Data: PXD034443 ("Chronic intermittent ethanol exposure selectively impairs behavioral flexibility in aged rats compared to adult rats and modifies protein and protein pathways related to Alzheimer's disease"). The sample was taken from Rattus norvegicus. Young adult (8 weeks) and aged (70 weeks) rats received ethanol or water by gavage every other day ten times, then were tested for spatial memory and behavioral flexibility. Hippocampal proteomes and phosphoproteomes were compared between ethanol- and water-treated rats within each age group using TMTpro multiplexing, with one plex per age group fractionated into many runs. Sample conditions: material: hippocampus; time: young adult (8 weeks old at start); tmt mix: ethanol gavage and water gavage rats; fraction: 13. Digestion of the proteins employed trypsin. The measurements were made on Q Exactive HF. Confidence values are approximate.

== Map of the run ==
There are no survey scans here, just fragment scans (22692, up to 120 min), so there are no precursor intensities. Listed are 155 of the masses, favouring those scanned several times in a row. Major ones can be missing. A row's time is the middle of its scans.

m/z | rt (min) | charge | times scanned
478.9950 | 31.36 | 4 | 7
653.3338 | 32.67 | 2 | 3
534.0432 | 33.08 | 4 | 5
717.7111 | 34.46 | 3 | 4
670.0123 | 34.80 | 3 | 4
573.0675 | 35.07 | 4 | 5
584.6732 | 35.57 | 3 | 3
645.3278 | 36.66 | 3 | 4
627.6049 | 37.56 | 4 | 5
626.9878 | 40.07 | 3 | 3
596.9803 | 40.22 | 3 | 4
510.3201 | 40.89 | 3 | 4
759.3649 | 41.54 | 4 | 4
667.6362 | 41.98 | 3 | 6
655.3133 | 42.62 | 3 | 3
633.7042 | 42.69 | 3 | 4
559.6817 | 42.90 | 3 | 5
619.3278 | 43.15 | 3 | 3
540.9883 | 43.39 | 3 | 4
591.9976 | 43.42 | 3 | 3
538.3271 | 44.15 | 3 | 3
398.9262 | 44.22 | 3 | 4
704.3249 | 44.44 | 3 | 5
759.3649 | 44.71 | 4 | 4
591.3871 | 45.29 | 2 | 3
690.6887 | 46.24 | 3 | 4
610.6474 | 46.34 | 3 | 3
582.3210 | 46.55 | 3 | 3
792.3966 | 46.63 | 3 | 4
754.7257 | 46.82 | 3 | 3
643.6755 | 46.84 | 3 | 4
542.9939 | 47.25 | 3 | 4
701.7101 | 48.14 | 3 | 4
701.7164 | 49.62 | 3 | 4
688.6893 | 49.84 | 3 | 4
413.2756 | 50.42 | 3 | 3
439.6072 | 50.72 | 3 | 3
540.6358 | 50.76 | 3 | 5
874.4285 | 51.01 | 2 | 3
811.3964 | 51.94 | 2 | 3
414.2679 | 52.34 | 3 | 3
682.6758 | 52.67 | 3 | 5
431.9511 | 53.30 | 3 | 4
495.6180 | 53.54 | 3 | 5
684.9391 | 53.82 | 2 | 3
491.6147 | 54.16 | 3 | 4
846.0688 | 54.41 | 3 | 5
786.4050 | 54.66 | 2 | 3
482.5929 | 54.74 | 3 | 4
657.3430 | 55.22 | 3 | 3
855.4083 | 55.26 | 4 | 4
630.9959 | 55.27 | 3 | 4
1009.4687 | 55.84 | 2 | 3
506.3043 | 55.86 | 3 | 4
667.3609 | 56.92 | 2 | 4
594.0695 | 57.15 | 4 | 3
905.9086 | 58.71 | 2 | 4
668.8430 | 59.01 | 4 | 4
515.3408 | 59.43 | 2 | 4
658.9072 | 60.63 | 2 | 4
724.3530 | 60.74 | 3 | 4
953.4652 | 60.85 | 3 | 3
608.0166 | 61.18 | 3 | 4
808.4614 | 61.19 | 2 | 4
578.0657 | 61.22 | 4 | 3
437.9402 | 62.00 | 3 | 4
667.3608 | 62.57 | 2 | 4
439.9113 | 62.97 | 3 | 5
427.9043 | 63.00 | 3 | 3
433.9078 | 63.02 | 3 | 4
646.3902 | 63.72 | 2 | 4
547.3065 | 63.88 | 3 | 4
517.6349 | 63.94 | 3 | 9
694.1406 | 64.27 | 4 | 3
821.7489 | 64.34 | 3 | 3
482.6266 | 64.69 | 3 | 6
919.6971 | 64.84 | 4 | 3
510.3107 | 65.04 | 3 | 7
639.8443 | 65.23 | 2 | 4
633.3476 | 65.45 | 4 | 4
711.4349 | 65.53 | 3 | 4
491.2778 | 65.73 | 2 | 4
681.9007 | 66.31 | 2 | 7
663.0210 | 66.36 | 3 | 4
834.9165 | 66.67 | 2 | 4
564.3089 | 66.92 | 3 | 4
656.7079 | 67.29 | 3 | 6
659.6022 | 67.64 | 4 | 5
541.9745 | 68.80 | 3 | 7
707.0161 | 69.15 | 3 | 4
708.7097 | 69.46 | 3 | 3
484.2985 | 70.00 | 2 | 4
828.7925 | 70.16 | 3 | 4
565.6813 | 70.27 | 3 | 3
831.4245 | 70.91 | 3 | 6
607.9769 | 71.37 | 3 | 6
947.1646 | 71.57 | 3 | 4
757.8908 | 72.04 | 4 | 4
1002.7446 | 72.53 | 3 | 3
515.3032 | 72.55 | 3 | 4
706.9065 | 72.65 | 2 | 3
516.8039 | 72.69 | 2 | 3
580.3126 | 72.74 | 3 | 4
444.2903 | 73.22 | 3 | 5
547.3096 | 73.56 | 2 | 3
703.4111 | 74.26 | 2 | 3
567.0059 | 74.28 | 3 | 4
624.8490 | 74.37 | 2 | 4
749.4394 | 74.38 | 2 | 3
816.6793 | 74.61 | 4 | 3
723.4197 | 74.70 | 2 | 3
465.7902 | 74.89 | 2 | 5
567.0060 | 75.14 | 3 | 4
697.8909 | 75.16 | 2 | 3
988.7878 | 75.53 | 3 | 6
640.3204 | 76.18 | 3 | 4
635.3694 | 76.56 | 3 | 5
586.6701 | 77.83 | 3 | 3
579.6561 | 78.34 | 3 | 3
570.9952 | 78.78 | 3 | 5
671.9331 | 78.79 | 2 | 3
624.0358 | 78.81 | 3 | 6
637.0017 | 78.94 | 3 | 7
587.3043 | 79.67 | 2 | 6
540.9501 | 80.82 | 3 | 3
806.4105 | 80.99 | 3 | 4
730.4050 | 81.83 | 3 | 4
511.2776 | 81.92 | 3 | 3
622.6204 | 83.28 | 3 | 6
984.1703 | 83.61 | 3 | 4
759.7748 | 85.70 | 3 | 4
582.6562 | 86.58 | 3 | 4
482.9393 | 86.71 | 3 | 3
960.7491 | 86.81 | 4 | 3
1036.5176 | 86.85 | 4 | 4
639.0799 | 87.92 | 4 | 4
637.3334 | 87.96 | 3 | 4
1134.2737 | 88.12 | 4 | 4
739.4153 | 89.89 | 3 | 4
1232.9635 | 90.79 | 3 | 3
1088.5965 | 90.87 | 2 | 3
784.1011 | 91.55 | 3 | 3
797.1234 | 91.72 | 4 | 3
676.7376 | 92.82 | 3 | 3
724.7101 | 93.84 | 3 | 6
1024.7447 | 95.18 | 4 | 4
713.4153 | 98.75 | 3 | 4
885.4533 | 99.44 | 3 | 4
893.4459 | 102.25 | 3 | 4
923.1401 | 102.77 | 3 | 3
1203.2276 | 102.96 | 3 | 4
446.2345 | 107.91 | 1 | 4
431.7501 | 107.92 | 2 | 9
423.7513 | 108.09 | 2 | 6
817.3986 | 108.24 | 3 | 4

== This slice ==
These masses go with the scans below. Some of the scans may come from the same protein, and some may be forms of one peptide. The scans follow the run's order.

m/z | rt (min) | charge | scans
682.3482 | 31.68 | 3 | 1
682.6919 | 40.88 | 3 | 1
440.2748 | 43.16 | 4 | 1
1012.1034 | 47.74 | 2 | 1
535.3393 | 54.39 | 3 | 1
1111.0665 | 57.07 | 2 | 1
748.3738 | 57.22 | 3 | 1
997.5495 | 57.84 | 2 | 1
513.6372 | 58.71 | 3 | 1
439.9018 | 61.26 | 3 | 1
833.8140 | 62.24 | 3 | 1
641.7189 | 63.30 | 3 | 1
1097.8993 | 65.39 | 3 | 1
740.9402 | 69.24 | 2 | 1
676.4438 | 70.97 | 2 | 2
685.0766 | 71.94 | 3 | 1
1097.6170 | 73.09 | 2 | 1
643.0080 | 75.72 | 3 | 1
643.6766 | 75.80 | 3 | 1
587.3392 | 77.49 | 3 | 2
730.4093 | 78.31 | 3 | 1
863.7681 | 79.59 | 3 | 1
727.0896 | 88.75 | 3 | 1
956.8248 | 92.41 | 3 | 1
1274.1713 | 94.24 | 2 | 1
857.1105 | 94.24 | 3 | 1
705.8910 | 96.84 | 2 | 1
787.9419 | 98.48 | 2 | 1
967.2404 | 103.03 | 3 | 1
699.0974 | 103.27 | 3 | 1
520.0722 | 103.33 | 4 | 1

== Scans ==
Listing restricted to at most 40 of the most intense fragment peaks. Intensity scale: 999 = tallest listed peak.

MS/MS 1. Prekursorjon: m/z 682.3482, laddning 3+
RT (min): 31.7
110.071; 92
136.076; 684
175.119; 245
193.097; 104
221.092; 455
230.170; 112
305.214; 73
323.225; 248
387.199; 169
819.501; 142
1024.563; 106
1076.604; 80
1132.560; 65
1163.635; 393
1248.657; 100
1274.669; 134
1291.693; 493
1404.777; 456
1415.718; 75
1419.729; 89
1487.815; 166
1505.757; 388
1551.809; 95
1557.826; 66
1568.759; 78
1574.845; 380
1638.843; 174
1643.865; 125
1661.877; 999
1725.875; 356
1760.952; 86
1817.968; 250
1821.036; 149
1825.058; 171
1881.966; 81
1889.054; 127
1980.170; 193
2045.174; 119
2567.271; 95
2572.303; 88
Explained peaks: y1+ +R at 175.12, y3+ +PD at 387.20, y4+ +K[+304.2071] at 819.50, y6+ +QE at 1076.60, y7+ +S at 1163.64, y8+ +Q at 1291.69, y9+ +I at 1404.78, y10+ +M[+15.9949] at 1551.81, y11+ +S at 1638.84, y12+ +S at 1725.88, y14+ +GV at 1881.97, b2+ +YG at 221.09, y8-NH3+ at 1274.67, y10-CH4SO+ at 1487.82, y11-CH4SO+ at 1574.85, y12-CH4SO+ at 1661.88, y13-CH4SO+ at 1760.95, y14-CH4SO+ at 1817.97, a2+ at 193.10, immonium Y at 136.08, cleaved tag at 305.21
Peptide: YGVSSM[+15.9949]IQSQEK[+304.2071]PDR
How sure: firm, 99%
Source protein: Aspartate--tRNA ligase, cytoplasmic (Dars1, P15178)

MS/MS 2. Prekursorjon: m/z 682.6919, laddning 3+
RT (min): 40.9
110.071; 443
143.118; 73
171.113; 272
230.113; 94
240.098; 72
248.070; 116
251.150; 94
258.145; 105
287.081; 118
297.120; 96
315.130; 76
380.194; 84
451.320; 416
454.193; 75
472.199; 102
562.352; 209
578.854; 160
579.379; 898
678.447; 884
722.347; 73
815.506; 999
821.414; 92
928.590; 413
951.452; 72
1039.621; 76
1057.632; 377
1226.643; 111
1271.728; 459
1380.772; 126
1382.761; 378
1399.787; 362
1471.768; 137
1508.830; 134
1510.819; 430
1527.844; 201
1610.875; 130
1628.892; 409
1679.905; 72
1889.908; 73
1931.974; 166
Explained peaks: y1+ +K[+304.2071] at 451.32, y2+ +Q at 579.38, y3+ +V at 678.45, y4+ +H at 815.51, y5+ +L at 928.59, y6+ +E at 1057.63, y7++ +V at 578.85, y8+ +D at 1271.73, y9+ +Q at 1399.79, y10+ +Q at 1527.84, y11+ +T at 1628.89, b2+ +IG at 171.11, b3+ +S at 258.15, y2-NH3+ at 562.35, y6-H2O+ at 1039.62, y9-NH3+ at 1382.76, y10-NH3+ at 1510.82, y11-H2O+ at 1610.88, a2+ at 143.12, int. TQ at 230.11, int. SC[+57.0215] at 248.07, int. LH at 251.15, int. ELH at 380.19, immonium H at 110.07
Peptide: IGSC[+57.0215]TQQDVELHVQK[+304.2071]
How sure: firm, 99%
Source protein: Aspartate--tRNA ligase, cytoplasmic (Dars1, P15178)

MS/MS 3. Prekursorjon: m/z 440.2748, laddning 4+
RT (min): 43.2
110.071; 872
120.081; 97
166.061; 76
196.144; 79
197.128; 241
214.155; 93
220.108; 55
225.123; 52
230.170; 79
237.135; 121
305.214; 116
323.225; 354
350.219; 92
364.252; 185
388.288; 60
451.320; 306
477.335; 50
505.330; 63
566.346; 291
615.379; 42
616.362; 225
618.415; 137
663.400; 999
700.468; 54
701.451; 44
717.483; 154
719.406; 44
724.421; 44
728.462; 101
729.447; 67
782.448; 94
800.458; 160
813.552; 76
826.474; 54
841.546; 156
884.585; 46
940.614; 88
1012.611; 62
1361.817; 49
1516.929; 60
Explained peaks: y1+ +K[+304.2071] at 451.32, y2+ +D at 566.35, y3+ +P at 663.40, y4+ +H at 800.46, y6+ +LV at 1012.61, y4-H2O+ at 782.45, b3-H2O+ at 615.38, b3-NH3+ at 616.36, b4-H2O+ at 728.46, b4-NH3+ at 729.45, b5-H2O+ at 841.55, b6-H2O+ at 940.61, int. VH at 237.14, int. LVH at 350.22, immonium H at 110.07, cleaved tag at 305.21
Peptide: [+304.2071]-QLSILVHPDK[+304.2071]
How sure: firm, 99%
Source protein: DnaJ homolog subfamily C member 8 (Dnajc8, Q642C0)

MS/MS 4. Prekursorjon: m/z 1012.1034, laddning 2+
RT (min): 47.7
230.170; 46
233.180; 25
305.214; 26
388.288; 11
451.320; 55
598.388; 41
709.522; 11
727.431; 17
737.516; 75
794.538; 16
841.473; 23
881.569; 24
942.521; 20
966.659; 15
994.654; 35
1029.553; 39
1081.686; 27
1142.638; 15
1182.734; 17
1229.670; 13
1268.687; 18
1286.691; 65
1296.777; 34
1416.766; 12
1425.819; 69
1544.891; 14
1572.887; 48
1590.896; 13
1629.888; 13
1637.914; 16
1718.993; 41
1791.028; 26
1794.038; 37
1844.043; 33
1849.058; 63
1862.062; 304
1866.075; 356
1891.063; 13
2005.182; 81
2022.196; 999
Explained peaks: y1+ +K[+304.2071] at 451.32, y2+ +F at 598.39, y3+ +E at 727.43, y4+ +N at 841.47, y5+ +T at 942.52, y6+ +S at 1029.55, y7+ +L at 1142.64, y8+ +S at 1229.67, y9+ +G at 1286.69, b1+ +[+304.2071]-K[+304.2071] at 737.52, b2+ +G at 794.54, b3+ +S at 881.57, b4+ +L at 994.65, b5+ +S at 1081.69, b6+ +T at 1182.73, b7+ +N at 1296.78, b8+ +E at 1425.82, b9+ +F at 1572.89, y9-H2O+ at 1268.69, a1+ at 709.52, a4+ at 966.66, a9+ at 1544.89, cleaved tag at 305.21
Peptide: [+304.2071]-K[+304.2071]GSLSTNEFK[+304.2071]
How sure: firm, 99%
Source protein: S100 calcium binding protein A13 (S100a13, A0ABK0L907)

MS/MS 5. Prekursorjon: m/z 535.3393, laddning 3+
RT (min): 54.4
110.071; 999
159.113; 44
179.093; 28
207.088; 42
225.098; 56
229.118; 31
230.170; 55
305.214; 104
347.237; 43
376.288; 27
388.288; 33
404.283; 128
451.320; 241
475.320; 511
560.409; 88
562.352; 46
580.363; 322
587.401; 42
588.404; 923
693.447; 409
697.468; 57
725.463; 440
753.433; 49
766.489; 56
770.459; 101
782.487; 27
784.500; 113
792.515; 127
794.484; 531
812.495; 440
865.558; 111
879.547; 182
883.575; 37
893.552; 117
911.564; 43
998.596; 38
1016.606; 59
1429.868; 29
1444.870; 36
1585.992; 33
Explained peaks: y1+ +K[+304.2071] at 451.32, y2+ +E at 580.36, y3+ +L at 693.45, y4+ +V at 792.52, y5+ +S at 879.55, y6+ +H at 1016.61, b1+ +[+304.2071]-V at 404.28, b2+ +A at 475.32, b3+ +I at 588.40, b4+ +H at 725.46, b5+ +S at 812.50, b6+ +V at 911.56, y2-H2O+ at 562.35, y6-H2O+ at 998.60, b5-H2O+ at 794.48, b6-H2O+ at 893.55, a1+ at 376.29, a3+ at 560.41, a4+ at 697.47, a5+ at 784.50, int. HS-H2O at 207.09, int. HS at 225.10, immonium H at 110.07, cleaved tag at 305.21
Peptide: [+304.2071]-VAIHSVLEK[+304.2071]
How sure: firm, 99%
Source protein: Plexin C1 (Plxnc1, A0A8I5ZKT8)

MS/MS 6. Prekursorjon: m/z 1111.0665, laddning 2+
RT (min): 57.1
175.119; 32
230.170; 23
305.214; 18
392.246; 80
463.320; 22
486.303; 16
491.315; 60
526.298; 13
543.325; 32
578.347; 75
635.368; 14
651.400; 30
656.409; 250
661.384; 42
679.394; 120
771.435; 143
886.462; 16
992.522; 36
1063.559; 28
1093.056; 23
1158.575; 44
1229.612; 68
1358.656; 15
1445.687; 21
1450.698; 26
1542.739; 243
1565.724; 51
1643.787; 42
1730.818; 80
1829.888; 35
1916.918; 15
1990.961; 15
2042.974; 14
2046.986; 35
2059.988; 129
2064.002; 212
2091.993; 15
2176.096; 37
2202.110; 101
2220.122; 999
Explained peaks: y1+ +R at 175.12, y4+ +PLT at 486.30, y5+ +G at 543.33, y6+ +L at 656.41, y7+ +D at 771.44, y8+ +D at 886.46, y11+ +GSQ at 1158.58, y12+ +A at 1229.61, y13+ +E at 1358.66, y14+ +S at 1445.69, y15+ +P at 1542.74, y16+ +T at 1643.79, y17+ +S at 1730.82, y18+ +V at 1829.89, b1+ +[+304.2071]-S at 392.25, b2+ +V at 491.32, b3+ +S at 578.35, b4+ +T at 679.39, b7+ +PSE at 992.52, b8+ +A at 1063.56, b12+ at 1450.70, b13+ +D at 1565.72, y5-NH3+ at 526.30, b4-H2O+ at 661.38, a2+ at 463.32, a4+ at 651.40, cleaved tag at 305.21
Peptide: [+304.2071]-SVSTPSEAGSQDDLGPLTR
How sure: firm, 99%
Source protein: Cytoplasmic dynein 1 intermediate chain 1 (Dync1i1, Q63100)

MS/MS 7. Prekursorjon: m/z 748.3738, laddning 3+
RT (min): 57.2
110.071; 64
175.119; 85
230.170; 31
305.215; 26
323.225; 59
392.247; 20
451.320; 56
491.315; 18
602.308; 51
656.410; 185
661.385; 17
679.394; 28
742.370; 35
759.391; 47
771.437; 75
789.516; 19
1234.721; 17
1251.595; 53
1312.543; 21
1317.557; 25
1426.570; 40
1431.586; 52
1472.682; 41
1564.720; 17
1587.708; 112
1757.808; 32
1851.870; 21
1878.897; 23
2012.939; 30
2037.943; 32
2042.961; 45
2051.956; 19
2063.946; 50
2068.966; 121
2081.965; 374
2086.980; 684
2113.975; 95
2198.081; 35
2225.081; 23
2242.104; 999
Explained peaks: y1+ +R at 175.12, y6+ at 656.41, y7+ +D at 771.44, y15+ at 1564.72, y18+ +VST at 1851.87, b1+ +[+304.2071]-S at 392.25, b2+ +V at 491.32, b4+ +ST at 679.39, b12+ at 1472.68, b13+ +D at 1587.71, b15+ +LG at 1757.81, b4-H2O+ at 661.39, b18-NH3+ at 2051.96, prec-H2O+++ at 742.37, cleaved tag at 305.22
Peptide: [+304.2071]-SVSTPSEAGSQDDLGPLTR + a sodium ion in place of a proton (+21.982 Da) (site open)
How sure: tentative, 40%
Source protein: Cytoplasmic dynein 1 intermediate chain 1 (Dync1i1, Q63100), if the peptide is right

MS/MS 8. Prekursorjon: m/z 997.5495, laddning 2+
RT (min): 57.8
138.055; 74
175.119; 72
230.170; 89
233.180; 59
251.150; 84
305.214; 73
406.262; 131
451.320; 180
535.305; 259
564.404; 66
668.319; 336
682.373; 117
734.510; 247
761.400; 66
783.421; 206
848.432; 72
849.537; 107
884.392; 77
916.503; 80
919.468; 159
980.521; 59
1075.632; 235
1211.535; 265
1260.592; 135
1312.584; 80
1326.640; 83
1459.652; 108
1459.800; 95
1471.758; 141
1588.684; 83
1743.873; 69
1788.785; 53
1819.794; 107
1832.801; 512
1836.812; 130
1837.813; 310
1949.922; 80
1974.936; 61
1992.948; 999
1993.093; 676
Explained peaks: y1+ +K[+304.2071] at 451.32, y2+ +L at 564.40, y4+ +GI at 734.51, y5+ +N[+0.9840] at 849.54, y7+ +PE at 1075.63, y11+ at 1459.80, b1+ +[+304.2071]-T at 406.26, b2+ +E at 535.31, b4+ +PE at 761.40, b5+ +S at 848.43, b6+ +A at 919.47, b9+ +PEN[+0.9840] at 1260.59, cleaved tag at 305.21
Peptide: [+304.2071]-TEPESAPEN[+0.9840]GILK[+304.2071]
How sure: firm, 99%
Source protein: Arpp-21 protein (Arpp21, A6I3K4)

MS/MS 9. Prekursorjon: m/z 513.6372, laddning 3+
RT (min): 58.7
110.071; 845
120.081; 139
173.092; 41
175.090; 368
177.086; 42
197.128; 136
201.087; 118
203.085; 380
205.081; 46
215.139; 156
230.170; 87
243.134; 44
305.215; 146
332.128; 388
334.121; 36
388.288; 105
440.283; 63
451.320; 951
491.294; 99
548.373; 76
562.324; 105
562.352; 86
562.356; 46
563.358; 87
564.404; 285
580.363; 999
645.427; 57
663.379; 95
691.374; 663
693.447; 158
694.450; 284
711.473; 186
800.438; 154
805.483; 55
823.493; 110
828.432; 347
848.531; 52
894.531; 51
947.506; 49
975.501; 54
Explained peaks: y1+ +K[+304.2071] at 451.32, y2+ +I at 564.40, y3+ +F at 711.47, y4+ +H at 848.53, b1+ +[+304.2071]-W at 491.29, b3+ +AE at 691.37, b4+ +H at 828.43, b5+ +F at 975.50, y3-NH3+ at 694.45, a3+ at 663.38, a4+ at 800.44, a5+ at 947.51, int. AE-CO at 173.09, int. AE at 201.09, immonium H at 110.07, immonium F at 120.08, cleaved tag at 305.22
Peptide: [+304.2071]-WAEHFIK[+304.2071]
How sure: firm, 99%
Source protein: Mannosidase, endo-alpha-like (Maneal, F1M1G2)

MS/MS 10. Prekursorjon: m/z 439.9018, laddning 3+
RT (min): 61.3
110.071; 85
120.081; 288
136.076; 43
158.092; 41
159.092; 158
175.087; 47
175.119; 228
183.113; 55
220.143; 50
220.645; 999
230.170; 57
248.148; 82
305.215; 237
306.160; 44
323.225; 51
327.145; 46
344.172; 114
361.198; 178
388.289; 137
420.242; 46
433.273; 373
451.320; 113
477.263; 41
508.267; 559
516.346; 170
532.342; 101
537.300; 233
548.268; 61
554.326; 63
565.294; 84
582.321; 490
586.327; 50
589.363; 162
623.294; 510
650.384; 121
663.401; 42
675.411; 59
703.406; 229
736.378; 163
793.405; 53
Explained peaks: y1+ +R at 175.12, y2+ +W at 361.20, y3+ +F at 508.27, y4+ +D at 623.29, y5+ +L at 736.38, b2+ +[+304.2071]-YN at 582.32, y1-NH3+ at 158.09, y2-NH3+ at 344.17, b2-NH3+ at 565.29, b4-NH3+ at 793.41, a2+ at 554.33, immonium F at 120.08, immonium Y at 136.08, immonium W at 159.09, cleaved tag at 305.22
Peptide: [+304.2071]-YNLDFWR
How sure: firm, 99%
Source protein: GDP-L-fucose synthase (Gfus, G3V762)

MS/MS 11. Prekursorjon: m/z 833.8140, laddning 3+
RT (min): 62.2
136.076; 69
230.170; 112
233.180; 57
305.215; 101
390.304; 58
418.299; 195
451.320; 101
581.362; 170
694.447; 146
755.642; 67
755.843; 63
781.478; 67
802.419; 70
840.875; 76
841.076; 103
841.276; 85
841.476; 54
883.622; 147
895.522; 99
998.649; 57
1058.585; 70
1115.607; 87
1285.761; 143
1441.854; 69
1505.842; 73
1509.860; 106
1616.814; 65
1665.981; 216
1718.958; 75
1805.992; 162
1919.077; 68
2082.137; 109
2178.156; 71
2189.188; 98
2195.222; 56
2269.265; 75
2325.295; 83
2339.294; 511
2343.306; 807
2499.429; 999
Explained peaks: y1+ +K[+304.2071] at 451.32, y2+ +K[+304.2071] at 883.62, y3+ +D at 998.65, y6+ +SAE at 1285.76, y8+ +GV at 1441.85, y11+ +GGY at 1718.96, y12+ +S at 1805.99, y13+ +I at 1919.08, y14+ +Y at 2082.14, b1+ +[+304.2071]-L at 418.30, b2+ +Y at 581.36, b3+ +I at 694.45, b4+ +S at 781.48, b6+ +GG at 895.52, b7+ +Y at 1058.59, b8+ +G at 1115.61, b13+ at 1616.81, a1+ at 390.30, prec+ at 2499.43, immonium Y at 136.08, cleaved tag at 305.22
Peptide: [+304.2071]-LYISGGYGVSAEDK[+304.2071]K[+304.2071]
How sure: firm, 99%
Source protein: Kelch-like family member 26 (Klhl26, A0ABK0LIM8)

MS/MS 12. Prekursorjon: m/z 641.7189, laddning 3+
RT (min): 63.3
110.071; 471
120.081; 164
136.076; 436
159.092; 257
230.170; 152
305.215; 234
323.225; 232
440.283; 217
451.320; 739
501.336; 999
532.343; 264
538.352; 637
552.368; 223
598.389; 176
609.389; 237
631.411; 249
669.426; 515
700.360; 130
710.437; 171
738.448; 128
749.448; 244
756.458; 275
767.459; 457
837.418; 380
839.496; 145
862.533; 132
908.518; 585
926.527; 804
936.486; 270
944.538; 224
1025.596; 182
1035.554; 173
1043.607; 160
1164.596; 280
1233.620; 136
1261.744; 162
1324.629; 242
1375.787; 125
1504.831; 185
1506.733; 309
Explained peaks: y1+ +K[+304.2071] at 451.32, y2+ +S at 538.35, y3+ +A at 609.39, y4+ +T at 710.44, y5+ +G at 767.46, b2+ +[+304.2071]-PV at 501.34, b3+ +P at 598.39, b4+ +A at 669.43, b5+ +S at 756.46, b7+ +TS at 944.54, b8+ +V at 1043.61, y5-H2O+ at 749.45, y6-H2O+ at 862.53, b5-H2O+ at 738.45, b6-H2O+ at 839.50, b7-H2O+ at 926.53, b8-H2O+ at 1025.60, cleaved tag at 305.22
Peptide: [+304.2071]-PVPASTSVLGTASK[+304.2071]
How sure: firm, 99%
Source protein: E3 ubiquitin-protein ligase CBL (Cbl, A0A8I6G3R2)

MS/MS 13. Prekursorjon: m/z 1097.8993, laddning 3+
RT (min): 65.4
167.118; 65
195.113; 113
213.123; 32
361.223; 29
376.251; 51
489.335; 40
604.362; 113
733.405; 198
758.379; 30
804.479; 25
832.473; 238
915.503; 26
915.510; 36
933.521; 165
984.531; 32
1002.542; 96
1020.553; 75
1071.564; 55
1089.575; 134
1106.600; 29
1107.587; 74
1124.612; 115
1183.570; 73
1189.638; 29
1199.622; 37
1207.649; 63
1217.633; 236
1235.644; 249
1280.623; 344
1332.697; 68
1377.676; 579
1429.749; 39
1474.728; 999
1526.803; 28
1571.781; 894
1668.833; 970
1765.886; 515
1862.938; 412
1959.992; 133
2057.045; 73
Explained peaks: y7+ at 758.38, y11+ at 1183.57, y12+ +P at 1280.62, y13+ +P at 1377.68, y14+ +P at 1474.73, y15+ +P at 1571.78, y16+ +P at 1668.83, y17+ +P at 1765.89, y18+ +P at 1862.94, y19+ +P at 1959.99, y20+ +P at 2057.05, b1+ +[+304.2071]-A at 376.25, b2+ +L at 489.34, b3+ +D at 604.36, b4+ +E at 733.41, b5+ +V at 832.47, b6+ +T at 933.52, b7+ +S at 1020.55, b8+ +S at 1107.59, b9+ +Q at 1235.64, b10+ +P at 1332.70, b11+ +P at 1429.75, b12+ +P at 1526.80, b6-H2O+ at 915.51, b7-H2O+ at 1002.54, b8-H2O+ at 1089.58, b9-H2O+ at 1217.63, a5+ at 804.48, a9+ at 1207.65, int. PP-CO at 167.12, int. PP at 195.11
Peptide: [+304.2071]-ALDEVTSSQPPPPPPPPPPAQEAQESAPR
How sure: firm, 99%
Source protein: Drebrin (Dbn1, Q07266)

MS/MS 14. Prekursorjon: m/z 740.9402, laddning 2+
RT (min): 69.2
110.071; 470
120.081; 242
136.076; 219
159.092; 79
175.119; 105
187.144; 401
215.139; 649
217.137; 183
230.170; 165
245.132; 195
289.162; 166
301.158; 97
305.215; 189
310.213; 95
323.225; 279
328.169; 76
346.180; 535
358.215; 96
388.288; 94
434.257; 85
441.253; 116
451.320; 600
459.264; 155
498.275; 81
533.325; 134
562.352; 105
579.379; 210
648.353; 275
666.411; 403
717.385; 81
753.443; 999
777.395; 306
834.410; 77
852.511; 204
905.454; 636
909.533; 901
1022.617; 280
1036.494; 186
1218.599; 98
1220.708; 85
Explained peaks: y1+ +K[+304.2071] at 451.32, y2+ +Q at 579.38, y3+ +S at 666.41, y4+ +S at 753.44, y5+ +V at 852.51, y6+ +G at 909.53, y7+ +L at 1022.62, b2+ +TI at 215.14, b3+ +M at 346.18, b4+ +L at 459.26, y2-NH3+ at 562.35, b3-H2O+ at 328.17, b4-H2O+ at 441.25, a2+ at 187.14, int. IM-CO at 217.14, int. IM at 245.13, int. IML at 358.22, cleaved tag at 305.22
Peptide: TIMLLGVSSQK[+304.2071]
How sure: firm, 99%
Source protein: RAS guanyl-releasing protein 1 (Rasgrp1, Q9R1K8)

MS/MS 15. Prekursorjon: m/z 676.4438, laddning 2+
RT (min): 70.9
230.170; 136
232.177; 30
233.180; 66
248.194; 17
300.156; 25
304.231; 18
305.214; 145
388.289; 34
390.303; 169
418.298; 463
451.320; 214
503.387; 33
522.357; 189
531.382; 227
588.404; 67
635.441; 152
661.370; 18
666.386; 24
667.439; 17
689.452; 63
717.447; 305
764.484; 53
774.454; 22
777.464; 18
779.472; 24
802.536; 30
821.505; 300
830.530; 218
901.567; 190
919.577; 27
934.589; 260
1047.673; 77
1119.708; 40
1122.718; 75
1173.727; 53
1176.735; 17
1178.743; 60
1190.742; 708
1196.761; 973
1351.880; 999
Explained peaks: y1+ +K[+304.2071] at 451.32, y2+ +A at 522.36, y3+ +L at 635.44, y4+ +E at 764.48, y5+ +G at 821.51, y6+ +I at 934.59, b1+ +[+304.2071]-L at 418.30, b2+ +I at 531.38, b3+ +G at 588.40, b4+ +E at 717.45, b5+ +L at 830.53, b6+ +A at 901.57, a1+ at 390.30, a2+ at 503.39, a4+ at 689.45, a5+ at 802.54, prec-H2O++ at 667.44, prec+ at 1351.88, int. IGE at 300.16, cleaved tag at 305.21
Peptide: [+304.2071]-LIGELAK[+304.2071]
How sure: firm, 99%
Source protein: S100 calcium binding protein A13 (S100a13, A0ABK0L907)

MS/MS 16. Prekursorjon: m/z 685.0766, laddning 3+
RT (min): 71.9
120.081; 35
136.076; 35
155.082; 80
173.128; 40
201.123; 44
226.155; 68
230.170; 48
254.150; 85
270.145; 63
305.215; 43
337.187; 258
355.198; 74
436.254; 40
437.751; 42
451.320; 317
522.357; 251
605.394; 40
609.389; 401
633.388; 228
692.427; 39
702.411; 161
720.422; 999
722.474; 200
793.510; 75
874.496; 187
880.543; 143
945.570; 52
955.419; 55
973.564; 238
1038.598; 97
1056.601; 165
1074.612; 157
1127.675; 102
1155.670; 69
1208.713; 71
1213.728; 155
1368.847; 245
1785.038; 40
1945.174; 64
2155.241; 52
Explained peaks: y1+ +K[+304.2071] at 451.32, y2+ +A at 522.36, y3+ +S at 609.39, y4+ +L at 722.47, y5+ +A at 793.51, y6+ +S at 880.54, b3+ +[+304.2071]-TNL at 633.39, b4+ +S at 720.42, b6+ +PG at 874.50, b7+ +V at 973.56, b8+ +T at 1074.61, b4-H2O+ at 702.41, b8-H2O+ at 1056.60, b9-H2O+ at 1155.67, a3+ at 605.39, a4+ at 692.43, a7+ at 945.57, int. PG at 155.08, int. LS-CO at 173.13, int. LS at 201.12, int. PGV at 254.15, int. LSPG at 355.20, cleaved tag at 305.22
Peptide: [+304.2071]-TNLSPGVTVSALSAK[+304.2071]
How sure: firm, 99%
Source protein: Mitochondrial antiviral-signaling protein (Mavs, Q66HG9)

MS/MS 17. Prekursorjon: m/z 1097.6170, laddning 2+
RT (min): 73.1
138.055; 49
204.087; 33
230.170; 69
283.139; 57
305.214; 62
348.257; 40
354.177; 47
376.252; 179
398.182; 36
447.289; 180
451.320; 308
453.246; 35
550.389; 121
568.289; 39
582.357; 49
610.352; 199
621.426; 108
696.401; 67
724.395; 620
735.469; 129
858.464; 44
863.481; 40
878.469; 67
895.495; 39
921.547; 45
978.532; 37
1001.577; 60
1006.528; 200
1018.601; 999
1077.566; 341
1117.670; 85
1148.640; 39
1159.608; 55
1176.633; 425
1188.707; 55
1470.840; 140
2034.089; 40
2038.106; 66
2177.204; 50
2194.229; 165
Explained peaks: y1+ +K[+304.2071] at 451.32, y2+ +V at 550.39, y3+ +A at 621.43, y4+ +N at 735.47, y5+ +W at 921.55, y6+ +P at 1018.60, y7+ +V at 1117.67, y8+ +A at 1188.71, y11+ +PGQ at 1470.84, b1+ +[+304.2071]-A at 376.25, b2+ +A at 447.29, b3+ +Y at 610.35, b4+ +N at 724.40, b6+ +PG at 878.47, b7+ +Q at 1006.53, b8+ +A at 1077.57, b9+ +V at 1176.63, y6-NH3+ at 1001.58, b9-NH3+ at 1159.61, a1+ at 348.26, a3+ at 582.36, a4+ at 696.40, a7+ at 978.53, a9+ at 1148.64, prec+ at 2194.23, int. PGQ at 283.14, int. PGQA at 354.18, int. PWN at 398.18, int. PGQAV at 453.25, int. PWNAV at 568.29, cleaved tag at 305.21
Peptide: [+304.2071]-AAYNPGQAVPWNAVK[+304.2071]
How sure: firm, 99%
Source protein: Cell cycle and apoptosis regulator 2 (Ccar2, F1LM55)

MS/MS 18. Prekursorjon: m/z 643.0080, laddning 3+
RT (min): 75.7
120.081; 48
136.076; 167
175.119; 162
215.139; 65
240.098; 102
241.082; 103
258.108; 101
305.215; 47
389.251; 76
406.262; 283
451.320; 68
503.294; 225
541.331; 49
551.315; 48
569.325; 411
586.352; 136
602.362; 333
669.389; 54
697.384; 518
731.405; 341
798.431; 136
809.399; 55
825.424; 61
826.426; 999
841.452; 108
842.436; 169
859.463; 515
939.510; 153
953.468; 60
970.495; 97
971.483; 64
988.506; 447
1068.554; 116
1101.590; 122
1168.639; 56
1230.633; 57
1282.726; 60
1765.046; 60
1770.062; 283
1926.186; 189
Explained peaks: y1+ +R at 175.12, y3+ +TL at 389.25, y4+ +N at 503.29, y5+ +V at 602.36, y6+ +E at 731.41, y7+ +Q at 859.46, y8+ +E at 988.51, y9+ +L at 1101.59, y10+ +E at 1230.63, b1+ +[+304.2071]-T at 406.26, b2+ +Y at 569.33, b3+ +Q at 697.38, b4+ +E at 826.43, b5+ +L at 939.51, b6+ +E at 1068.55, y7-H2O+ at 841.45, y7-NH3+ at 842.44, y8-H2O+ at 970.50, y8-NH3+ at 971.48, b2-H2O+ at 551.32, b4-NH3+ at 809.40, a2+ at 541.33, a3+ at 669.39, a4+ at 798.43, int. TL at 215.14, int. QE-H2O at 240.10, int. QE at 258.11, immonium Y at 136.08, cleaved tag at 305.22
Peptide: [+304.2071]-TYQELEQEVNTLR
How sure: firm, 99%
Source protein: RAS guanyl-releasing protein 1 (Rasgrp1, Q9R1K8)

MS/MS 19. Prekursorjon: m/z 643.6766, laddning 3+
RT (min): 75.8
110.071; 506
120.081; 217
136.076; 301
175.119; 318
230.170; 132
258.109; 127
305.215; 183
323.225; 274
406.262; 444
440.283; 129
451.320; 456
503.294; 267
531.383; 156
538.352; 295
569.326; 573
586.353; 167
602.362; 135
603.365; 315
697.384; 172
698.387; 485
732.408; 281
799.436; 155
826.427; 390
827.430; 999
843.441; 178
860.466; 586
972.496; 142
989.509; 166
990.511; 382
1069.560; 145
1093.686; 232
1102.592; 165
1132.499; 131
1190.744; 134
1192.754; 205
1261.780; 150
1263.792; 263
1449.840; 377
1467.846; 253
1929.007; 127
Explained peaks: y1+ +R at 175.12, y4+ +NTL at 503.29, y5+ +V at 602.36, b1+ +[+304.2071]-T at 406.26, b2+ +Y at 569.33, b3+ +Q at 697.38, b4+ +E at 826.43, immonium Y at 136.08, cleaved tag at 305.22, y5+ M+1 at 603.37, b3+ M+1 at 698.39, b4+ M+1 at 827.43
Peptide: [+304.2071]-TYQELEQEVNTLR as its M+2 isotope
How sure: firm, 99%
Source protein: RAS guanyl-releasing protein 1 (Rasgrp1, Q9R1K8)

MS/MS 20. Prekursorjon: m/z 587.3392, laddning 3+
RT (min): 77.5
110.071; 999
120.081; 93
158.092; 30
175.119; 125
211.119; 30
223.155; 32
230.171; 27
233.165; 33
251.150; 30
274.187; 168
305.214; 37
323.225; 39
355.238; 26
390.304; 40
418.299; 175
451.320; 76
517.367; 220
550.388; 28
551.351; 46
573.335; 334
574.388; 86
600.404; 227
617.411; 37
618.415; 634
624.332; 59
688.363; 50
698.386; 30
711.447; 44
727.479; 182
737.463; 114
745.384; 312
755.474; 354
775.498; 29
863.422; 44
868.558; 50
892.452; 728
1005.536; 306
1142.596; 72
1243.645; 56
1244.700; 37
Explained peaks: y1+ +R at 175.12, y2+ +V at 274.19, y5+ +GLE at 573.34, y6+ +D at 688.36, y7+ +G at 745.38, y8+ +F at 892.45, y9+ +L at 1005.54, y10+ +H at 1142.60, y11+ +T at 1243.65, b1+ +[+304.2071]-L at 418.30, b2+ +V at 517.37, b3+ +T at 618.42, b4+ +H at 755.47, b5+ +L at 868.56, b9+ at 1244.70, y1-NH3+ at 158.09, b3-H2O+ at 600.40, b4-H2O+ at 737.46, a1+ at 390.30, a4+ at 727.48, int. HL-CO at 223.16, int. HL at 251.15, immonium H at 110.07, immonium F at 120.08, cleaved tag at 305.21
Peptide: [+304.2071]-LVTHLFGDGLEVR
How sure: firm, 99%
Source protein: Phenylalanine--tRNA ligase, mitochondrial (Fars2, Q6AYQ3)

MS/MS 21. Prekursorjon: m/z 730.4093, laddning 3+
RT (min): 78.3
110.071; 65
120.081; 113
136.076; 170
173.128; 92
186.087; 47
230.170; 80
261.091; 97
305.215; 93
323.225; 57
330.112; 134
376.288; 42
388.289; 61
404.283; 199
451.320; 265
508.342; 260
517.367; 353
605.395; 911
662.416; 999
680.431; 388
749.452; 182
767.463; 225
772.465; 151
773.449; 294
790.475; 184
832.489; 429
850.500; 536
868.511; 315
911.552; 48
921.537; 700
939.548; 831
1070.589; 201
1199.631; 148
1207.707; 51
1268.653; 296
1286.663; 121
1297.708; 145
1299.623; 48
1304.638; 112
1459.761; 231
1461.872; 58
Explained peaks: y1+ +K[+304.2071] at 451.32, y2+ +G at 508.34, y3+ +P at 605.40, y4+ +G at 662.42, y5+ +Q at 790.48, b1+ +[+304.2071]-V at 404.28, b2+ +L at 517.37, b3+ +Y at 680.43, b4+ +S at 767.46, b5+ +T at 868.51, b6+ +A at 939.55, b7+ +M at 1070.59, b8+ +E at 1199.63, b9+ +S at 1286.66, y5-NH3+ at 773.45, b4-H2O+ at 749.45, b5-H2O+ at 850.50, b6-H2O+ at 921.54, b9-H2O+ at 1268.65, a1+ at 376.29, a6+ at 911.55, int. QG at 186.09, int. ME at 261.09, immonium Y at 136.08, cleaved tag at 305.22
Peptide: [+304.2071]-VLYSTAMESIQGPGK[+304.2071]
How sure: firm, 99%
Source protein: Phosphatidylinositol 4-phosphate 5-kinase type-1 beta (Pip5k1b, Q5CZZ9)

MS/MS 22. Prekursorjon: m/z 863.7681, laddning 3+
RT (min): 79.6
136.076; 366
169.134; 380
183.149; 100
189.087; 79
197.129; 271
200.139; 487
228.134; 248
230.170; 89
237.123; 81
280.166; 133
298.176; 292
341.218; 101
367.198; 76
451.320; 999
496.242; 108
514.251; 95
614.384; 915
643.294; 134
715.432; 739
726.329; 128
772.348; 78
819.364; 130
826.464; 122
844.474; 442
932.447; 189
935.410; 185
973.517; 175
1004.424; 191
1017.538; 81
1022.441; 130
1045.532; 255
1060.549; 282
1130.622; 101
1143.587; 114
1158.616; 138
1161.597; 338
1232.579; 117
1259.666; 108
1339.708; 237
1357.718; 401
Explained peaks: y1+ +K[+304.2071] at 451.32, y2+ +Y at 614.38, y3+ +T at 715.43, y4+ +E at 844.47, y5+ +E at 973.52, y6+ +S at 1060.55, y7+ +T at 1161.60, y9+ +PV at 1357.72, b2+ +NI at 228.13, b3+ +L at 341.22, b7+ at 772.35, b8+ +Y at 935.41, b9+ +S at 1022.44, b11+ +PI at 1232.58, y4-H2O+ at 826.46, y7-H2O+ at 1143.59, y9-H2O+ at 1339.71, b9-H2O+ at 1004.42, a2+ at 200.14, int. PV-CO at 169.13, int. TS at 189.09, int. PV at 197.13, int. SPI-H2O at 280.17, int. SPI at 298.18, int. PVTSE at 514.25, int. PVTSEE at 643.29, immonium Y at 136.08
Peptide: NILDSDNYSPIPVTSEETYK[+304.2071]
How sure: firm, 99%
Source protein: Exocyst complex component (Exoc6b, A0ABK0M2U2)

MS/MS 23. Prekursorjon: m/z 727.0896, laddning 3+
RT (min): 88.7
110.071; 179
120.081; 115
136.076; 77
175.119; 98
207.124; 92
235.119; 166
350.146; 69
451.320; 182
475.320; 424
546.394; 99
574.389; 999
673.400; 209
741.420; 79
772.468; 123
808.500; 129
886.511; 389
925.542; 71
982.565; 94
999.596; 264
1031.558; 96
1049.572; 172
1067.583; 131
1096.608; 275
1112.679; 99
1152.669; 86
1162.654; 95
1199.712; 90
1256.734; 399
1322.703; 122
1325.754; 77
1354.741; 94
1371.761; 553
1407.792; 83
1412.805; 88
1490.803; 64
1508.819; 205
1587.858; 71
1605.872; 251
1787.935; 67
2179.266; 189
Explained peaks: y1+ +R at 175.12, y6+ at 673.40, y7+ +V at 772.47, y8+ +N at 886.51, y9+ +I at 999.60, y10+ +L at 1112.68, y11+ +S at 1199.71, y12+ +G at 1256.73, y13+ +N[+0.9840] at 1371.76, y14+ +H at 1508.82, y15+ +P at 1605.87, b2+ +[+304.2071]-GL at 475.32, b3+ +V at 574.39, b5+ +PH at 808.50, b8+ +N[+0.9840]GS at 1067.58, b11+ +LIN at 1407.79, y9-NH3+ at 982.57, y13-NH3+ at 1354.74, y14-H2O+ at 1490.80, y15-H2O+ at 1587.86, b8-H2O+ at 1049.57, b9-H2O+ at 1162.65, a3+ at 546.39, prec+ at 2179.27, int. PH-CO at 207.12, int. PH at 235.12, int. PHN[+0.9840] at 350.15, immonium H at 110.07
Peptide: [+304.2071]-GLVPHN[+0.9840]GSLINVGSLLQR
How sure: firm, 99%
Source protein: Cell cycle and apoptosis regulator 2 (Ccar2, F1LM55)

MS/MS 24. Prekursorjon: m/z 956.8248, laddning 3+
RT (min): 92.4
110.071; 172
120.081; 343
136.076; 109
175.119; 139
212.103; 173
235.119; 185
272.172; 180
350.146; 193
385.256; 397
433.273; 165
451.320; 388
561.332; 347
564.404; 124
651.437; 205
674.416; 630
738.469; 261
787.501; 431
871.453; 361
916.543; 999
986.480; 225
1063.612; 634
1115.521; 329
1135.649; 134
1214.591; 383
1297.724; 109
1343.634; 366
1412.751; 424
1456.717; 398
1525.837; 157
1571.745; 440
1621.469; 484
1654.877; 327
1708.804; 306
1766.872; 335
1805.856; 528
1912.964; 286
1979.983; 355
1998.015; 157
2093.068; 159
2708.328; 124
Explained peaks: y1+ +R at 175.12, y2+ +P at 272.17, y3+ +I at 385.26, y7+ at 871.45, y8+ +D at 986.48, y9+ +E at 1115.52, y10+ +V at 1214.59, y11+ +E at 1343.63, y12+ +L at 1456.72, y13+ +D at 1571.75, y14+ +H at 1708.80, y15+ +P at 1805.86, b1+ +[+304.2071]-Q at 433.27, b2+ +Q at 561.33, b3+ +L at 674.42, b4+ +L at 787.50, b5+ +E at 916.54, b6+ +F at 1063.61, b8+ +PH at 1297.72, b9+ +D at 1412.75, b10+ +L at 1525.84, b11+ +E at 1654.88, b14+ +VED at 1998.02, int. PH at 235.12, int. PHD at 350.15, immonium H at 110.07, immonium F at 120.08
Peptide: [+304.2071]-QQLLEFPHDLEVEDLEEDIPR
How sure: firm, 99%
Source protein: Zinc finger protein neuro-d4 (Dpf1, P56163)

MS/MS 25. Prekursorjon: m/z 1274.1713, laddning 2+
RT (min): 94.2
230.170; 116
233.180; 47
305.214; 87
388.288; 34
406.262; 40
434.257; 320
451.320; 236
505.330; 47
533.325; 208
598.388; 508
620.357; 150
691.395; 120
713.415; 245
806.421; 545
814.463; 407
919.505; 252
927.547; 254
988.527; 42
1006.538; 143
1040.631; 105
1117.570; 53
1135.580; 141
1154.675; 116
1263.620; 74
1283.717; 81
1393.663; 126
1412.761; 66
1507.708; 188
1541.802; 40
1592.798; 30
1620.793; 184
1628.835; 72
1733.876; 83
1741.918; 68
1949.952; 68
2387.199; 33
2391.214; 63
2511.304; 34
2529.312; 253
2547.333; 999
Explained peaks: y1+ +K[+304.2071] at 451.32, y2+ +F at 598.39, y3+ +D at 713.42, y4+ +T at 814.46, y5+ +L at 927.55, y6+ +L at 1040.63, y7+ +N at 1154.68, y8+ +E at 1283.72, y9+ +E at 1412.76, y10+ +E at 1541.80, y11+ +S at 1628.84, y12+ +L at 1741.92, b1+ +[+304.2071]-E at 434.26, b2+ +V at 533.33, b3+ +S at 620.36, b4+ +A at 691.40, b5+ +D at 806.42, b6+ +L at 919.51, b7+ +S at 1006.54, b8+ +E at 1135.58, b10+ +EE at 1393.66, b11+ +N at 1507.71, b12+ +L at 1620.79, b13+ +L at 1733.88, b15+ +TD at 1949.95, b7-H2O+ at 988.53, b8-H2O+ at 1117.57, a1+ at 406.26, a2+ at 505.33, a12+ at 1592.80, prec+ at 2547.33, cleaved tag at 305.21
Peptide: [+304.2071]-EVSADLSEEENLLTDFK[+304.2071]
How sure: firm, 99%
Source protein: Receptor-type tyrosine-protein phosphatase zeta (Ptprz1, Q62656)

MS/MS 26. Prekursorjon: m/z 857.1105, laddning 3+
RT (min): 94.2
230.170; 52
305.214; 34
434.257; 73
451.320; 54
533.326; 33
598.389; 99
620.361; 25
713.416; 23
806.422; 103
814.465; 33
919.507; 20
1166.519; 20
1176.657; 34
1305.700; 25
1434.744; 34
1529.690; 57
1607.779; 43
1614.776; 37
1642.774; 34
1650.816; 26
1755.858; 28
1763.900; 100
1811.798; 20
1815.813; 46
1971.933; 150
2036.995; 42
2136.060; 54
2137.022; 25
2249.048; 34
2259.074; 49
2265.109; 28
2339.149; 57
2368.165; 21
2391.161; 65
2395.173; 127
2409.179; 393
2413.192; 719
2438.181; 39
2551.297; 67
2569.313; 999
Relative to scan 25, this peptide measures about 21.98 Da heavier. The peaks in common include that scan's b2+, b3+, b5+, b6+, y1+, y2+, y3+ and y4+. Moved by the same mass: that scan's b11+ to 1529.69, b12+ to 1642.77, b13+ to 1755.86, b15+ to 1971.93, y8+ to 1305.70.
Explained peaks: y1+ +K[+304.2071] at 451.32, y2+ +F at 598.39, y3+ +D at 713.42, y4+ +T at 814.47, y8+ at 1305.70, y9+ +E at 1434.74, y11+ +SE at 1650.82, y12+ +L at 1763.90, y15+ +SAD at 2037.00, y16+ +V at 2136.06, b1+ +[+304.2071]-E at 434.26, b2+ +V at 533.33, b3+ +S at 620.36, b5+ +AD at 806.42, b6+ +L at 919.51, b11+ at 1529.69, b12+ +L at 1642.77, b13+ +L at 1755.86, b15+ +TD at 1971.93, a12+ at 1614.78, prec+ at 2569.31, cleaved tag at 305.21
Peptide: [+304.2071]-EVSADLSEEENLLTDFK[+304.2071] plus a sodium ion in place of a proton (+21.982 Da), site not determined
How sure: good, 90%
Source protein: Receptor-type tyrosine-protein phosphatase zeta (Ptprz1, Q62656)

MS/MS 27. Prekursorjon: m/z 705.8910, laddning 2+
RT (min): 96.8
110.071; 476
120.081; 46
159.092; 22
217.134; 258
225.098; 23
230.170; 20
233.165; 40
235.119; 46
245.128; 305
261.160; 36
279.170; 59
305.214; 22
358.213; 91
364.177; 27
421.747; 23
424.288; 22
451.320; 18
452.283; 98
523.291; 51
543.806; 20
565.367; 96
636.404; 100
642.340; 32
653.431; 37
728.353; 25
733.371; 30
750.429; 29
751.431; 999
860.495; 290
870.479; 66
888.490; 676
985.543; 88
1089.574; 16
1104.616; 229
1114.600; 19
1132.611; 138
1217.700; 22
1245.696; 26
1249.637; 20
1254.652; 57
Explained peaks: y2+ +LF at 279.17, y4+ +PF at 523.29, b1+ +[+304.2071]-F at 452.28, b2+ +L at 565.37, b3+ +A at 636.40, b4+ +D at 751.43, b5+ +H at 888.49, b6+ +P at 985.54, b7+ +F at 1132.61, b8+ +L at 1245.70, y2-H2O+ at 261.16, b5-H2O+ at 870.48, b7-H2O+ at 1114.60, a1+ at 424.29, a5+ at 860.50, a7+ at 1104.62, a8+ at 1217.70, int. PF-CO at 217.13, int. HP at 235.12, int. PF at 245.13, int. PFL at 358.21, immonium H at 110.07, immonium F at 120.08, cleaved tag at 305.21
Peptide: [+304.2071]-FLADHPFLF
How sure: firm, 99%
Source protein: Serpin B6 (Serpinb6a, A0ABK0LM84)

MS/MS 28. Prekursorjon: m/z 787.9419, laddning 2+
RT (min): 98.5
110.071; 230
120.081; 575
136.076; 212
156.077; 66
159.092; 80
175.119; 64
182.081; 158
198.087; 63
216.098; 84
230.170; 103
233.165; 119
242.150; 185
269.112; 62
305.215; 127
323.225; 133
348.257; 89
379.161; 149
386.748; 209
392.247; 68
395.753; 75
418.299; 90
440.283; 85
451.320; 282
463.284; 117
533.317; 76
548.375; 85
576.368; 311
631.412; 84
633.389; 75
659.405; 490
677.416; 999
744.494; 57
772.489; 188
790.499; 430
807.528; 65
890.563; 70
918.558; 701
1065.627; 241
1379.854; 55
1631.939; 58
Explained peaks: y1+ +Y at 182.08, y2+ +S at 269.11, b1+ +[+304.2071]-S at 392.25, b2+ +A at 463.28, b3+ +L at 576.37, b4+ +T at 677.42, b5+ +I at 790.50, b6+ +Q at 918.56, b7+ +F at 1065.63, y3-H2O+ at 379.16, b4-H2O+ at 659.41, b5-H2O+ at 772.49, a3+ at 548.38, a6+ at 890.56, int. QS-H2O at 198.09, int. QS at 216.10, int. IQ at 242.15, immonium F at 120.08, immonium Y at 136.08, cleaved tag at 305.22
Peptide: [+304.2071]-SALTIQFIQSY
How sure: firm, 99%
Source protein: RCG40097 (Rras2, F7ESH4)

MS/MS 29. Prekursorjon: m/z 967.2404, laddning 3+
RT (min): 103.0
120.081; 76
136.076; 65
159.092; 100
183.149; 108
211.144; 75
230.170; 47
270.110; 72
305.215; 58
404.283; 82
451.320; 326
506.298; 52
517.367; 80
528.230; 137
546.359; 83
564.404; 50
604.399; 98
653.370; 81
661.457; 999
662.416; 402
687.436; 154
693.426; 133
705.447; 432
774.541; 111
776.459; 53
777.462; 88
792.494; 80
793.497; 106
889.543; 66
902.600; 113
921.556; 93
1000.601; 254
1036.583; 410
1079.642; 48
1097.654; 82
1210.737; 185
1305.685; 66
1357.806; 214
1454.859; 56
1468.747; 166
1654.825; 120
Explained peaks: y1+ +K[+304.2071] at 451.32, y2+ +I at 564.40, y3+ +P at 661.46, y4+ +I at 774.54, y6+ +GA at 902.60, b1+ +[+304.2071]-V at 404.28, b2+ +I at 517.37, b3+ +S at 604.40, b4+ +T at 705.45, b7+ +PPT at 1000.60, b8+ +P at 1097.65, b9+ +I at 1210.74, b10+ +F at 1357.81, b11+ +P at 1454.86, b4-H2O+ at 687.44, b8-H2O+ at 1079.64, int. PI-CO at 183.15, int. PI at 211.14, int. PPTPI at 506.30, int. PISDD at 528.23, int. PPTPIF at 653.37, immonium F at 120.08, cleaved tag at 305.22
Peptide: [+304.2071]-VISTPPTPIFPISDDIGAIPIK[+304.2071]
How sure: firm, 99%
Source protein: Receptor-type tyrosine-protein phosphatase zeta (Ptprz1, Q62656)
Probably mixed in: [+304.2071]-GLAFVQDPDGYWIEILNPNK[+304.2071] (3+), giving b3+ at 546.36, y3+ at 662.42, b4+ at 693.43, y4+ at 776.46, b5+ at 792.49, y5+ at 889.54

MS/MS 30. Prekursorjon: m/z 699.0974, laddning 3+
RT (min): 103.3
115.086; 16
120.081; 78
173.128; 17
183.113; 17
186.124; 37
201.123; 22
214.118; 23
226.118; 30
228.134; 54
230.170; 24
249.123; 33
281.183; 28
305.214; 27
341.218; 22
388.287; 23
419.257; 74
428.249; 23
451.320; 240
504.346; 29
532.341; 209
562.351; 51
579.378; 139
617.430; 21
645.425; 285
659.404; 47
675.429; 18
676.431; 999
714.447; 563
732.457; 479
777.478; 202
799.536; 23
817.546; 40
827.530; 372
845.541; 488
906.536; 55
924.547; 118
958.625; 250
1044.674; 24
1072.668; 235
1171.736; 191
Explained peaks: y1+ +K[+304.2071] at 451.32, y2+ +Q at 579.38, y3+ +P at 676.43, y4+ +T at 777.48, y5+ +F at 924.55, b1+ +[+304.2071]-N at 419.26, b2+ +I at 532.34, b3+ +I at 645.43, b4+ +S at 732.46, b5+ +L at 845.54, b6+ +L at 958.63, b7+ +N at 1072.67, b8+ +V at 1171.74, y2-NH3+ at 562.35, y3-NH3+ at 659.40, y5-H2O+ at 906.54, b4-H2O+ at 714.45, b5-H2O+ at 827.53, a2+ at 504.35, a3+ at 617.43, a5+ at 817.55, a7+ at 1044.67, int. IS-CO at 173.13, int. IS-H2O at 183.11, int. NV-CO at 186.12, int. IS at 201.12, int. NV at 214.12, int. PQ at 226.12, int. LN at 228.13, int. FT at 249.12, int. LLN at 341.22, int. SLLN at 428.25, immonium F at 120.08, cleaved tag at 305.21
Peptide: [+304.2071]-NIISLLNVFTPQK[+304.2071]
How sure: firm, 99%
Source protein: Mitogen-activated protein kinase 10 (Mapk10, P49187) (or a close relative)

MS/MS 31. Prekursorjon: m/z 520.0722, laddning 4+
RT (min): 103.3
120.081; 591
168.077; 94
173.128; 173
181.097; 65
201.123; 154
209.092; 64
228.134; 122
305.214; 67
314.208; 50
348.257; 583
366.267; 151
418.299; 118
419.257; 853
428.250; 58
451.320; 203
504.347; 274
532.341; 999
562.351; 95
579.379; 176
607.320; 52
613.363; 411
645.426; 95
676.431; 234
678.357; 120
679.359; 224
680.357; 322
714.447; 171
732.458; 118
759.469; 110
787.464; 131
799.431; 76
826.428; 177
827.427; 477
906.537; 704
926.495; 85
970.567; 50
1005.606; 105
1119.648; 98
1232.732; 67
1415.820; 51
Compared with scan 30, the neutral mass is about 18.01 Da lighter. Shared peaks include that scan's b1+, b2+, b3+, b4+, y1+, y2+ and y3+. Moved by the same mass: that scan's y4+ to 759.47, y5+ to 906.54.
Explained peaks: y1+ +K[+304.2071] at 451.32, y2+ +Q at 579.38, y3+ +P at 676.43, y4+ +T[-18.0106] at 759.47, y5+ +F at 906.54, y6+ +V at 1005.61, y7+ +N at 1119.65, y8+ +L at 1232.73, b1+ +[+304.2071]-N at 419.26, b2+ +I at 532.34, b3+ +I at 645.43, b4+ +S at 732.46, y2-NH3+ at 562.35, y10-NH3+ at 1415.82, b4-H2O+ at 714.45, a2+ at 504.35, int. IS-CO at 173.13, int. T[-18.0106]P at 181.10, int. IS at 201.12, int. LN at 228.13, int. IIS at 314.21, int. SLLN at 428.25, immonium F at 120.08, cleaved tag at 305.21
Peptide: [+304.2071]-NIISLLNVFT[-18.0106]PQK[+304.2071]
How sure: good, 90%
Source protein: Mitogen-activated protein kinase 10 (Mapk10, P49187) (or a close relative)

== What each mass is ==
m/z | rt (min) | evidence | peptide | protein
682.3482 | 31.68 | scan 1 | YGVSSM[+15.9949]IQSQEK[+304.2071]PDR | Dars1
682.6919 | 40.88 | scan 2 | IGSC[+57.0215]TQQDVELHVQK[+304.2071] | Dars1
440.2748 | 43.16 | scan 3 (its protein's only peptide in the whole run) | [+304.2071]-QLSILVHPDK[+304.2071] | Dnajc8 (rests on one peptide)
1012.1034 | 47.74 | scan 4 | [+304.2071]-K[+304.2071]GSLSTNEFK[+304.2071] | S100a13
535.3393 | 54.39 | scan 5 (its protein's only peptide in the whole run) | [+304.2071]-VAIHSVLEK[+304.2071] | Plxnc1 (rests on one peptide)
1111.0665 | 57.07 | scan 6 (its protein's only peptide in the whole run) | [+304.2071]-SVSTPSEAGSQDDLGPLTR | Dync1i1 (rests on one peptide)
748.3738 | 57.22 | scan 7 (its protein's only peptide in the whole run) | [+304.2071]-SVSTPSEAGSQDDLGPLTR plus a sodium ion in place of a proton (+21.982 Da), site not determined (only a guess) | Dync1i1, if the peptide is right (rests on one peptide)
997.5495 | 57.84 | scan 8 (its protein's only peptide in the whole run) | [+304.2071]-TEPESAPEN[+0.9840]GILK[+304.2071] | Arpp21 (rests on one peptide)
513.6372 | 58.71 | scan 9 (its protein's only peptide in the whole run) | [+304.2071]-WAEHFIK[+304.2071] | Maneal (rests on one peptide)
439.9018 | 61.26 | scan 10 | [+304.2071]-YNLDFWR | Gfus
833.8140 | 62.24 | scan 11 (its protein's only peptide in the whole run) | [+304.2071]-LYISGGYGVSAEDK[+304.2071]K[+304.2071] | Klhl26 (rests on one peptide)
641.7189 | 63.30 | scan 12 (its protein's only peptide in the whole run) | [+304.2071]-PVPASTSVLGTASK[+304.2071] | Cbl (rests on one peptide)
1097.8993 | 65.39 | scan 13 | [+304.2071]-ALDEVTSSQPPPPPPPPPPAQEAQESAPR | Dbn1
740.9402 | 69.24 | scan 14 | TIMLLGVSSQK[+304.2071] | Rasgrp1
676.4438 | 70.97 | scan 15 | [+304.2071]-LIGELAK[+304.2071] | S100a13
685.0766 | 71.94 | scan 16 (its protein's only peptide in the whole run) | [+304.2071]-TNLSPGVTVSALSAK[+304.2071] | Mavs (rests on one peptide)
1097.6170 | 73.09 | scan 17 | [+304.2071]-AAYNPGQAVPWNAVK[+304.2071] | Ccar2
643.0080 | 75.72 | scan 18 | [+304.2071]-TYQELEQEVNTLR | Rasgrp1
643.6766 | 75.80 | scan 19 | [+304.2071]-TYQELEQEVNTLR as its M+2 isotope | Rasgrp1
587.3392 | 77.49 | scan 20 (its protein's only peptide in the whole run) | [+304.2071]-LVTHLFGDGLEVR | Fars2 (rests on one peptide)
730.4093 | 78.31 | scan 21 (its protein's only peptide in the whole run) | [+304.2071]-VLYSTAMESIQGPGK[+304.2071] | Pip5k1b (rests on one peptide)
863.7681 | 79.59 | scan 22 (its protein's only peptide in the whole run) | NILDSDNYSPIPVTSEETYK[+304.2071] | Exoc6b (rests on one peptide)
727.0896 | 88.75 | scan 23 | [+304.2071]-GLVPHN[+0.9840]GSLINVGSLLQR | Ccar2
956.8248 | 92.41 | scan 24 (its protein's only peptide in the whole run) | [+304.2071]-QQLLEFPHDLEVEDLEEDIPR | Dpf1 (rests on one peptide)
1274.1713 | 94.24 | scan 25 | [+304.2071]-EVSADLSEEENLLTDFK[+304.2071] | Ptprz1
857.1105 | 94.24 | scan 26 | [+304.2071]-EVSADLSEEENLLTDFK[+304.2071] + a sodium ion in place of a proton (+21.982 Da) (site open) | Ptprz1
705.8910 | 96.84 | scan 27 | [+304.2071]-FLADHPFLF | Serpinb6a
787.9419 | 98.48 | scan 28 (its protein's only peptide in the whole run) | [+304.2071]-SALTIQFIQSY | Rras2 (rests on one peptide)
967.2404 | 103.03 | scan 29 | [+304.2071]-VISTPPTPIFPISDDIGAIPIK[+304.2071] | Ptprz1
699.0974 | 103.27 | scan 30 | [+304.2071]-NIISLLNVFTPQK[+304.2071] | Mapk10 (or a close relative)
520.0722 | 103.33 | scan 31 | [+304.2071]-NIISLLNVFT[-18.0106]PQK[+304.2071] | Mapk10 (or a close relative)

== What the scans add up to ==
- Scans 1 and 2: 2 peptides of Aspartate--tRNA ligase, cytoplasmic (Dars1, P15178). These scans cover residues 29-43 and 127-141 of its 501 residues.
- Scans 4 and 15: 2 peptides of S100 calcium binding protein A13 (S100a13, A0ABK0L907). These scans cover residues 30-39 and 79-85 of its 98 residues.
- Scans 14, 18 and 19: 2 peptides of RAS guanyl-releasing protein 1 (Rasgrp1, Q9R1K8). These scans cover residues 649-659 and 745-757 of its 795 residues.
- Scans 17 and 23: 2 peptides of Cell cycle and apoptosis regulator 2 (Ccar2, F1LM55). These scans cover residues 98-112 and 800-817 of its 922 residues.
- Scans 25, 26 and 29: 2 peptides of Receptor-type tyrosine-protein phosphatase zeta (Ptprz1, Q62656). These scans cover residues 570-586 and 1682-1703 of its 2316 residues.